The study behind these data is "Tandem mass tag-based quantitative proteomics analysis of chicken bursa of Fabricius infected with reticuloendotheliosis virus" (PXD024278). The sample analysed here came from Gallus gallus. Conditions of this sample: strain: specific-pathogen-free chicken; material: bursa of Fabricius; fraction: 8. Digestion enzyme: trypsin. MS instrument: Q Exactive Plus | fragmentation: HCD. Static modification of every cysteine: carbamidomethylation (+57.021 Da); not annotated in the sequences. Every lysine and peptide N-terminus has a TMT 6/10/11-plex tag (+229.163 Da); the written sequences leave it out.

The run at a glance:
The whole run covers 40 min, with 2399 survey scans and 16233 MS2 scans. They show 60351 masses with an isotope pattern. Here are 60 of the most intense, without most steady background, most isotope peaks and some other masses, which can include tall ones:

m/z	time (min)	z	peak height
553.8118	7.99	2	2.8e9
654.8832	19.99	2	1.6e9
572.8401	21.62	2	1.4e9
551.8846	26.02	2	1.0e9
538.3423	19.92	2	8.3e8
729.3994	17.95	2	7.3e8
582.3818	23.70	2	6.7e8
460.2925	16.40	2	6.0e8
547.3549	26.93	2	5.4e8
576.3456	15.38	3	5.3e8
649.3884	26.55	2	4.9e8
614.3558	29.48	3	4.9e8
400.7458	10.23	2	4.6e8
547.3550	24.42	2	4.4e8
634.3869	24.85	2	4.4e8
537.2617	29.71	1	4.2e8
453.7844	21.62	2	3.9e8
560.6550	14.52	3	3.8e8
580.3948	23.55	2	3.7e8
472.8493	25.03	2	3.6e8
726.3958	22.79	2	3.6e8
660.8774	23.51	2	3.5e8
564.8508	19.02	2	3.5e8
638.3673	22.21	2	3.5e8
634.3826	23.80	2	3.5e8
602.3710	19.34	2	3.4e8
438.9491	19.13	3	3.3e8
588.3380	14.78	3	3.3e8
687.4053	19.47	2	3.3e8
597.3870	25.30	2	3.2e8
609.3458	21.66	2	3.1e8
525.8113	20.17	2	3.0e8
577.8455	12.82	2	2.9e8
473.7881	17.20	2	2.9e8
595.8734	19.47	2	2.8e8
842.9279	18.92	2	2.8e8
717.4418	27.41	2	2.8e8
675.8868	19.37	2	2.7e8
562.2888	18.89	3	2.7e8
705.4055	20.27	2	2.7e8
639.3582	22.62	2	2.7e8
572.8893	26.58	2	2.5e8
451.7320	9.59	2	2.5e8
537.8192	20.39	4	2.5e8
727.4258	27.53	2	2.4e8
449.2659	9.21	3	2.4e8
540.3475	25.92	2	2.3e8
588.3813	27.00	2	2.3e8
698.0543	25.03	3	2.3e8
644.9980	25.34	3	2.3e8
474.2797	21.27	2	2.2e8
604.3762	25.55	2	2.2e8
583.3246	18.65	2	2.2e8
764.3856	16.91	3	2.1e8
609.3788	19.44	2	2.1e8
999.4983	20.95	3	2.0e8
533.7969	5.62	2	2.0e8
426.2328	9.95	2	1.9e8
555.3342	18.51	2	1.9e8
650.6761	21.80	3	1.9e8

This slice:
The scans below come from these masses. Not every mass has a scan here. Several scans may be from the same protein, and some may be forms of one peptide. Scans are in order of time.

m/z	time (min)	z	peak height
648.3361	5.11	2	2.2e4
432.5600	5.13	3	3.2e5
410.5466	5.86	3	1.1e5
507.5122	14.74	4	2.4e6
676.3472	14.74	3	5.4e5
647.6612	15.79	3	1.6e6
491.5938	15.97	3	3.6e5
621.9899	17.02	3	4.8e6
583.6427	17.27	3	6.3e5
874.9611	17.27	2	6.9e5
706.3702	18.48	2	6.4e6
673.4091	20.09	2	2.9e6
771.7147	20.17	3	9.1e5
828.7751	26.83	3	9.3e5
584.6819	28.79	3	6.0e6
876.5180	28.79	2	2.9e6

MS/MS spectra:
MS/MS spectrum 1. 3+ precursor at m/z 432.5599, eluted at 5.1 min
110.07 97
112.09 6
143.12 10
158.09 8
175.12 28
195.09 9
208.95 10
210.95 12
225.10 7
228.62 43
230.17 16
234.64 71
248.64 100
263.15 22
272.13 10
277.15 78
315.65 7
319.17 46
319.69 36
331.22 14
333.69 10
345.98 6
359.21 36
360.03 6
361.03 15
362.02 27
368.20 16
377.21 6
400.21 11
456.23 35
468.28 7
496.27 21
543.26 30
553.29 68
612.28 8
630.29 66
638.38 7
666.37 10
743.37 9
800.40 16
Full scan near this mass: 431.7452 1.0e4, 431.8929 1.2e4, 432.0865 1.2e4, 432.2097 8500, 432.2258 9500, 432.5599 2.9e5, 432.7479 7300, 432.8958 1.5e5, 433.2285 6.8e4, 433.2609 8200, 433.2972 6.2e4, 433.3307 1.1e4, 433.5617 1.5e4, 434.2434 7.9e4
What it could be:
  EHGLSSHGSR (firm, 99%)
Fragment annotation: 110.07 [imm. H] | 112.09 [imm. R-17] | 158.09 [y1-17] | 175.12 [y1] | 195.09 [HG internal] | 225.10 [SH internal] | 228.62 [y4(2+)] | 230.17 [tag ion] | 248.64 [b2(2+)] | 272.13 [y5(2+)] | 277.15 [b3(2+)] | 315.65 [y6(2+)] | 319.17 [y3] | 331.22 [a1] | 333.69 [b4(2+)] | 359.21 [b1] | 368.20 [b5-18(2+)] | 377.21 [b5(2+)] | 456.23 [y4] | 468.28 [a2] | 496.27 [b2] | 543.26 [y5] | 553.29 [b3] | 612.28 [y6-18] | 630.29 [y6] | 638.38 [a4] | 666.37 [b4] | 743.37 [y7] | 800.40 [y8]

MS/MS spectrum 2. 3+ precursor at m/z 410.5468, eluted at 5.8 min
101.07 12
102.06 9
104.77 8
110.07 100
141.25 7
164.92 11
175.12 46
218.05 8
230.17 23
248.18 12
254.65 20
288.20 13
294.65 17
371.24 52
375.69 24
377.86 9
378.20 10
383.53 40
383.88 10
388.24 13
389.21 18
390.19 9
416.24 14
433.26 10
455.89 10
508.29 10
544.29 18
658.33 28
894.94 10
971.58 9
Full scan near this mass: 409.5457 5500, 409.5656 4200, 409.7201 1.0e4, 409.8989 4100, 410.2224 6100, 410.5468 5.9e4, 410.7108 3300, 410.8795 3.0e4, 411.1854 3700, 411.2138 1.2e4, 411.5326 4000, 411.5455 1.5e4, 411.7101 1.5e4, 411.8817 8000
What it could be:
  GEQNHM[Oxidation]IR (fair, 80%)
  none of these (speculative, 20%)
Fragment annotation: 101.07 [imm. Q] | 102.06 [imm. E] | 110.07 [imm. H] | 175.12 [y1] | 230.17 [tag ion] | 288.20 [y2] | 371.24 [y3-64] | 388.24 [a2] | 389.21 [precursor-64(3+)] | 416.24 [b2] | 544.29 [b3] | 658.33 [b4]

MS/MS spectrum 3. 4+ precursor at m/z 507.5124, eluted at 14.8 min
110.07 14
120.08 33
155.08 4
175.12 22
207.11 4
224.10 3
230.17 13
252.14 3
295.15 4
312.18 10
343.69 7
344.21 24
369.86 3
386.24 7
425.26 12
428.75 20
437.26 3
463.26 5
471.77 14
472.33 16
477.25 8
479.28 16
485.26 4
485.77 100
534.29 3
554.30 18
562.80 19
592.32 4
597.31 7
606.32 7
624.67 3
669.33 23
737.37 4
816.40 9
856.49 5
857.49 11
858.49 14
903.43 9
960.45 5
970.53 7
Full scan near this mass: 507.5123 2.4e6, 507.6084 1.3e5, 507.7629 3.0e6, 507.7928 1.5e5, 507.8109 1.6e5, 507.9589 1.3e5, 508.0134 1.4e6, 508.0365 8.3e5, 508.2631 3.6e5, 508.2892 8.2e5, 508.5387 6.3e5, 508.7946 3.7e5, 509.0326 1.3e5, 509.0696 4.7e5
What it could be:
  RGENLGNPGSFDELHR (firm, 99%)
Fragment annotation: 110.07 [imm. H] | 120.08 [imm. F] | 155.08 [PG internal] | 175.12 [y1] | 230.17 [tag ion] | 295.15 [y2-17] | 312.18 [y2] | 343.69 [b4(2+)] | 425.26 [y3] | 428.75 [b6(2+)] | 477.25 [b7-17(2+)] | 485.77 [b7(2+)] | 534.29 [b8(2+)] | 554.30 [y4] | 562.80 [b9(2+)] | 597.31 [b10-18(2+)] | 606.32 [b10(2+)] | 669.33 [y5] | 737.37 [b12(2+)] | 816.40 [y6] | 856.49 [b6] | 903.43 [y7] | 960.45 [y8] | 970.53 [b7]

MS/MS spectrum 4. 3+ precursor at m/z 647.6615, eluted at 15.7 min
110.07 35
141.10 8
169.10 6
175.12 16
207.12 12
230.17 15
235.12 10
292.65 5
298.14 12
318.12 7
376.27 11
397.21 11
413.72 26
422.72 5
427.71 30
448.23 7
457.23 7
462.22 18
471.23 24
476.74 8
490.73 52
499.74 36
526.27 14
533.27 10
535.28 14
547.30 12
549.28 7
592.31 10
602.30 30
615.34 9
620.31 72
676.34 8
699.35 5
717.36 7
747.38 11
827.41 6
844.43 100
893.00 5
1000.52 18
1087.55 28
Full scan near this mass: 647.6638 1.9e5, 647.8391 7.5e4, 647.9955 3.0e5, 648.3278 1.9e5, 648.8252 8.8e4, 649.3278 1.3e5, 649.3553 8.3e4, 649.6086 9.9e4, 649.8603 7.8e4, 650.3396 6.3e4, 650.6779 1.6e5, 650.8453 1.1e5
What it could be:
  DTSSPHSGVPAEVLCR (firm, 99%)
Fragment annotation: 110.07 [imm. H] | 141.10 [PA-28 internal] | 169.10 [PA internal] | 175.12 [y1] | 207.12 [PH-28 internal] | 230.17 [tag ion] | 235.12 [PH internal] | 298.14 [PAE internal] | 318.12 [y2-17] | 397.21 [VPAE internal] | 413.72 [y7-18(2+)] | 422.72 [y7(2+)] | 427.71 [b6(2+)] | 448.23 [y3] | 462.22 [b7-18(2+)] | 471.23 [b7(2+)] | 490.73 [b8-18(2+)] | 499.74 [b8(2+)] | 533.27 [b3] | 535.28 [y10-18(2+)] | 547.30 [y4] | 549.28 [b9(2+)] | 602.30 [b4-18] | 620.31 [b4] | 676.34 [y5] | 699.35 [b5-18] | 717.36 [b5] | 747.38 [y6] | 827.41 [y7-17] | 844.43 [y7] | 1000.52 [y9] | 1087.55 [y10]

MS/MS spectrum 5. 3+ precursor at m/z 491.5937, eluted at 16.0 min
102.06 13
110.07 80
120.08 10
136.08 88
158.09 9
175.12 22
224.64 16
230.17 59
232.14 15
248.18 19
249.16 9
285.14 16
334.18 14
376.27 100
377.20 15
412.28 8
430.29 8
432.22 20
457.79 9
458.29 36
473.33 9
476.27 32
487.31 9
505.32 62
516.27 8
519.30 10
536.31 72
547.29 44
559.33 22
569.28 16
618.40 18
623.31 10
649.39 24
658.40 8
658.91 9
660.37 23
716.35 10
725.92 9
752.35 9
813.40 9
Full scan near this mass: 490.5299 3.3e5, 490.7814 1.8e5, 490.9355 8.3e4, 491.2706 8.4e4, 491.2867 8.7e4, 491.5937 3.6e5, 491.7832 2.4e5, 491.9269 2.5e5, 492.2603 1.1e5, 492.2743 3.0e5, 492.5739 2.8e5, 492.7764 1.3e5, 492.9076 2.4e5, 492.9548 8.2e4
What it could be:
  TSEIPFHAEGR (firm, 99%)
Fragment annotation: 102.06 [imm. E] | 110.07 [imm. H] | 120.08 [imm. F] | 158.09 [y1-17] | 175.12 [y1] | 230.17 [tag ion] | 232.14 [y2] | 285.14 [y5(2+)] | 432.22 [y4] | 519.30 [a3] | 547.29 [b3] | 569.28 [y5] | 660.37 [b4] | 716.35 [y6] | 813.40 [y7]

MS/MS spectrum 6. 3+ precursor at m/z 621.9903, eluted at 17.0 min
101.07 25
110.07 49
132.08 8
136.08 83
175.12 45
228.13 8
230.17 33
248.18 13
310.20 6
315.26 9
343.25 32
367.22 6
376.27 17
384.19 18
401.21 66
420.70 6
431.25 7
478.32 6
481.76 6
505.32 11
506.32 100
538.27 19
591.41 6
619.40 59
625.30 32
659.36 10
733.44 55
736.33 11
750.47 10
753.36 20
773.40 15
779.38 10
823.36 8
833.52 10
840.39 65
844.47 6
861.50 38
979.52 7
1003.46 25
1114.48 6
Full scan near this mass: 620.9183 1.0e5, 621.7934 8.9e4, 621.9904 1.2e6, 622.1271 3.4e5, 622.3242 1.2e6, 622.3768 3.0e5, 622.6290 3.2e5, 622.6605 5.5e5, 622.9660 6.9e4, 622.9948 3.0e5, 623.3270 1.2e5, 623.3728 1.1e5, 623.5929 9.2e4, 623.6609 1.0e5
What it could be:
  LYLNQYSQSHPER (firm, 99%)
Fragment annotation: 101.07 [imm. Q] | 110.07 [imm. H] | 136.08 [imm. Y] | 175.12 [y1] | 228.13 [LN internal] | 230.17 [tag ion] | 315.26 [a1] | 343.25 [b1] | 384.19 [y3-17] | 401.21 [y3] | 420.70 [y7(2+)] | 478.32 [a2] | 506.32 [b2] | 538.27 [y4] | 591.41 [a3] | 619.40 [b3] | 625.30 [y5] | 733.44 [b4] | 736.33 [y6-17] | 753.36 [y6] | 823.36 [y7-17] | 840.39 [y7] | 844.47 [b5-17] | 861.50 [b5] | 1003.46 [y8] | 1114.48 [y9-17]

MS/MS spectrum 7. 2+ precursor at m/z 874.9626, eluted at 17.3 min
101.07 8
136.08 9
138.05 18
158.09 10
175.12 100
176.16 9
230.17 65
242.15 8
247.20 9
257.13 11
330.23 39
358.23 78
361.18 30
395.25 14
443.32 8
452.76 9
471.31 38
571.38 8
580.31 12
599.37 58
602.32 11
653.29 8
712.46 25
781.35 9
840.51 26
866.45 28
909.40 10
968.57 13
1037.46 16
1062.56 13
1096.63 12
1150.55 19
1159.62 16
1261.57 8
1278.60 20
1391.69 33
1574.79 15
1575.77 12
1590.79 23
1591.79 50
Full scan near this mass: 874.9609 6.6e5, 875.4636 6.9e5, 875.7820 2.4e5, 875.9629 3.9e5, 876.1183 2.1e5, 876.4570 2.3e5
What it could be:
  QLQLQQQYEADR (firm, 99%)
Fragment annotation: 101.07 [imm. Q] | 136.08 [imm. Y] | 158.09 [y1-17] | 175.12 [y1] | 230.17 [tag ion] | 242.15 [LQ internal] | 257.13 [QQ internal] | 330.23 [a1] | 358.23 [b1] | 361.18 [y3] | 443.32 [a2] | 471.31 [b2] | 571.38 [a3] | 599.37 [b3] | 653.29 [y5] | 712.46 [b4] | 781.35 [y6] | 840.51 [b5] | 866.45 [precursor-17(2+)] | 909.40 [y7] | 968.57 [b6] | 1037.46 [y8] | 1096.63 [b7] | 1150.55 [y9] | 1261.57 [y10-17] | 1278.60 [y10] | 1391.69 [y11] | 1574.79 [b11]

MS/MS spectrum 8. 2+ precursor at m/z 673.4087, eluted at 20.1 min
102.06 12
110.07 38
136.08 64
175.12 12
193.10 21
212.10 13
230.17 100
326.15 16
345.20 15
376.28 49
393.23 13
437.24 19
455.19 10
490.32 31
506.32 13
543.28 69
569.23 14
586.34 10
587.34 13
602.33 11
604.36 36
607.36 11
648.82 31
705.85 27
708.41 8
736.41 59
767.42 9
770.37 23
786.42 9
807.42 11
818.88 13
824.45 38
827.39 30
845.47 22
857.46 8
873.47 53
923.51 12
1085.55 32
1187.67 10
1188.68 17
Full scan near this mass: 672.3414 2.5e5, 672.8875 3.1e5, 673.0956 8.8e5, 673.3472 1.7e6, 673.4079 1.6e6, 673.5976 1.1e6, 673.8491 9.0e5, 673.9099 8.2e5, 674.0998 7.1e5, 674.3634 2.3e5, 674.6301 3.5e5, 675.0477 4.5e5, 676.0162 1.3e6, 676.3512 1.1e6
What it could be:
  DLQAEALK (good, 90%)
Fragment annotation: 102.06 [imm. E] | 230.17 [tag ion] | 345.20 [b1] | 376.28 [y1] | 586.34 [b3] | 786.42 [b5] | 857.46 [b6]
Probably mixed in: YLTEHPDPNNENIVGYNNK/4 at m/z 673.10, with 490.32 [y2] | 506.32 [b2] | 604.36 [y3] | 607.36 [b3] | 736.41 [b4] | 767.42 [y4] | 824.45 [y5] | 873.47 [b5] | 923.51 [y6] | 1085.55 [b7]

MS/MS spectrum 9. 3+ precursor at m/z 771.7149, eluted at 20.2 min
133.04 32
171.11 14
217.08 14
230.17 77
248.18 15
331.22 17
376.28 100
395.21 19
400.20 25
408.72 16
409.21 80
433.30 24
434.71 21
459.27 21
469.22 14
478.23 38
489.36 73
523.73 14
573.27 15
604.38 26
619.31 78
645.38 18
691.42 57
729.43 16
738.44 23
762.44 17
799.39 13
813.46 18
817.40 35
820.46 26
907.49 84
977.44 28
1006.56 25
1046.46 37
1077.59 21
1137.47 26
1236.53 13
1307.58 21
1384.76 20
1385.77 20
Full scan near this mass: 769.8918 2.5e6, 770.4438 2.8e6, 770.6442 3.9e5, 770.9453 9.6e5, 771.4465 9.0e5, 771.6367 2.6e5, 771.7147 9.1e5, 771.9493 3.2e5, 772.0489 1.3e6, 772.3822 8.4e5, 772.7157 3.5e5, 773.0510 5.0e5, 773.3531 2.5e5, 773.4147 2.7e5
What it could be:
  TQCPTCCVAVSESDLK (firm, 99%)
Fragment annotation: 133.04 [imm. C(cam)] | 171.11 [VA internal] | 217.08 [SE internal] | 230.17 [tag ion] | 331.22 [b1] | 376.28 [y1] | 459.27 [b2] | 489.36 [y2] | 604.38 [y3] | 619.31 [b3] | 691.42 [y4] | 799.39 [y12(2+)] | 817.40 [b5] | 820.46 [y5] | 907.49 [y6] | 977.44 [b6] | 1006.56 [y7] | 1077.59 [y8] | 1137.47 [b7] | 1236.53 [b8] | 1307.58 [b9]

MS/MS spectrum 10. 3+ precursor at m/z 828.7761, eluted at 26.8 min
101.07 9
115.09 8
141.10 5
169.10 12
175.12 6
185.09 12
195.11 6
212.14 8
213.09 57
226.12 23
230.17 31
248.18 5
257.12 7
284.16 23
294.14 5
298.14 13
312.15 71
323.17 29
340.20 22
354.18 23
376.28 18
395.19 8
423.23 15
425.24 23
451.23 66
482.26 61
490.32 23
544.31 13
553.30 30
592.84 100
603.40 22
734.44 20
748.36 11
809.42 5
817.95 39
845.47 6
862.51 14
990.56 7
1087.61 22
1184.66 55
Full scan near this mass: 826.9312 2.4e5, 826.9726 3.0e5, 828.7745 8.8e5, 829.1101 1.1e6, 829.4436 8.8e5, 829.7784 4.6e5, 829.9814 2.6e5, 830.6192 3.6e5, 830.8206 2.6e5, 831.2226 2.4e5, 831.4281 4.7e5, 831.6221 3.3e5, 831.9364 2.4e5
What it could be: unidentified

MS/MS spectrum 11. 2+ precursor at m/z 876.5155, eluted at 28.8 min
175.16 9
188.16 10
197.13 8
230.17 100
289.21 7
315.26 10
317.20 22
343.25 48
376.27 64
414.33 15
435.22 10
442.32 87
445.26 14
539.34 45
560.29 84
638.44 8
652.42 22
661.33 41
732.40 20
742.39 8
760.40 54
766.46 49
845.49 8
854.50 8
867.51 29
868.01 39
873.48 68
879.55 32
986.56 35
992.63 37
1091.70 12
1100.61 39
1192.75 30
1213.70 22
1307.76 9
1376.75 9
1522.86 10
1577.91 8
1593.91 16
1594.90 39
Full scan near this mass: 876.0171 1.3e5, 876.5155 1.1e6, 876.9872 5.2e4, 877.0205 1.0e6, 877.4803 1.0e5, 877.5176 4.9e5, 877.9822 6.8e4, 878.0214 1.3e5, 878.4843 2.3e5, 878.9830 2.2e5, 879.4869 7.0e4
What it could be:
  SQDTVLLNLYK (firm, 99%)
Fragment annotation: 230.17 [tag ion] | 289.21 [a1] | 317.20 [b1] | 376.27 [y1] | 445.26 [b2] | 539.34 [y2] | 560.29 [b3] | 652.42 [y3] | 661.33 [b4] | 732.40 [a5] | 742.39 [b5-18] | 760.40 [b5] | 766.46 [y4] | 845.49 [a6] | 867.51 [precursor-18(2+)] | 868.01 [precursor-17(2+)] | 873.48 [b6] | 879.55 [y5] | 986.56 [b7] | 992.63 [y6] | 1091.70 [y7] | 1100.61 [b8] | 1192.75 [y8] | 1213.70 [b9] | 1307.76 [y9] | 1376.75 [b10]

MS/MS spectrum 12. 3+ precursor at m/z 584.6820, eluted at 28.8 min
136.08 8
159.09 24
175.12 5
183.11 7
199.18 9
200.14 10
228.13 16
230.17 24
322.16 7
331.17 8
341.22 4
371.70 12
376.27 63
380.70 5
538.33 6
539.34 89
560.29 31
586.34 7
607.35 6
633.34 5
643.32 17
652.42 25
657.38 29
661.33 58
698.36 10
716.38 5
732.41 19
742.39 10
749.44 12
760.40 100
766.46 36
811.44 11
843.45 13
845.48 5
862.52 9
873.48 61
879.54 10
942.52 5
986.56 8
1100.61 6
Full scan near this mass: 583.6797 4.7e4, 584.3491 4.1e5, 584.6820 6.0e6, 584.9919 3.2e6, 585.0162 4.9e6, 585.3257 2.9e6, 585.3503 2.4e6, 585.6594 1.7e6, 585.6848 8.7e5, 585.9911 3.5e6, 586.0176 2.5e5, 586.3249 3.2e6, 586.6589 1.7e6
The same neutral mass as scan 11, at another charge and at about the same time. The peaks in common include that scan's b6, b7, b8, y1, y2, y3, y4 and y5.
What it could be:
  SQDTVLLNLYK (firm, 99%)
Fragment annotation: 136.08 [imm. Y] | 200.14 [LN-28 internal] | 228.13 [LN internal] | 230.17 [tag ion] | 341.22 [LLN internal] | 376.27 [y1] | 539.34 [y2] | 560.29 [b3] | 633.34 [a4] | 643.32 [b4-18] | 652.42 [y3] | 661.33 [b4] | 732.41 [a5] | 742.39 [b5-18] | 749.44 [y4-17] | 760.40 [b5] | 766.46 [y4] | 845.48 [a6] | 862.52 [y5-17] | 873.48 [b6] | 879.54 [y5] | 986.56 [b7] | 1100.61 [b8]
Probably mixed in: DIGAAWVILGHSER/3 at m/z 584.99, with 175.12 [y1] | 586.34 [b4] | 657.38 [b5] | 698.36 [y6] | 811.44 [y7] | 843.45 [b6] | 942.52 [b7]

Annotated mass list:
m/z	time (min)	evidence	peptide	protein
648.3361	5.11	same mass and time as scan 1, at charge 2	EHGLSSHGSR	RAD18
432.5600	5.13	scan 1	EHGLSSHGSR	RAD18
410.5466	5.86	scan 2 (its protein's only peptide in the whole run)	GEQNHM[Oxidation]IR (uncertain)	UST, if the peptide is right (rests on one peptide)
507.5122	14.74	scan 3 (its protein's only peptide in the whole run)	RGENLGNPGSFDELHR	TOMM40L (rests on one peptide)
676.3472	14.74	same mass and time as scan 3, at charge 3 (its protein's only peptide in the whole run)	RGENLGNPGSFDELHR	TOMM40L (rests on one peptide)
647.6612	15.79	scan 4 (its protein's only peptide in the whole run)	DTSSPHSGVPAEVLCR	POLR3E (rests on one peptide)
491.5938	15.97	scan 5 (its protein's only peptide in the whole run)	TSEIPFHAEGR	Uncharacterized protein (Q5ZL40) (rests on one peptide)
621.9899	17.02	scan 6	LYLNQYSQSHPER	GMPPA
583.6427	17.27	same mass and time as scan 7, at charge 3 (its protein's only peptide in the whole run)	QLQLQQQYEADR	HTATSF1 (rests on one peptide)
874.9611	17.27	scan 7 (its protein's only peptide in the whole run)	QLQLQQQYEADR	HTATSF1 (rests on one peptide)
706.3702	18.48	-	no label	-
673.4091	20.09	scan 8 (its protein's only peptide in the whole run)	DLQAEALK	BAG1 (rests on one peptide)
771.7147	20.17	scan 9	TQCPTCCVAVSESDLK	RAD18
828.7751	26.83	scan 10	no label	-
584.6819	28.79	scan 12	SQDTVLLNLYK	SMG6
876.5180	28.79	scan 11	SQDTVLLNLYK	SMG6

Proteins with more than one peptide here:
- Scans 1 and 9: 2 peptides of RING-type E3 ubiquitin transferase (RAD18, A0A8V0Z470). These scans cover residues 61-76 and 271-280 of its 503 residues.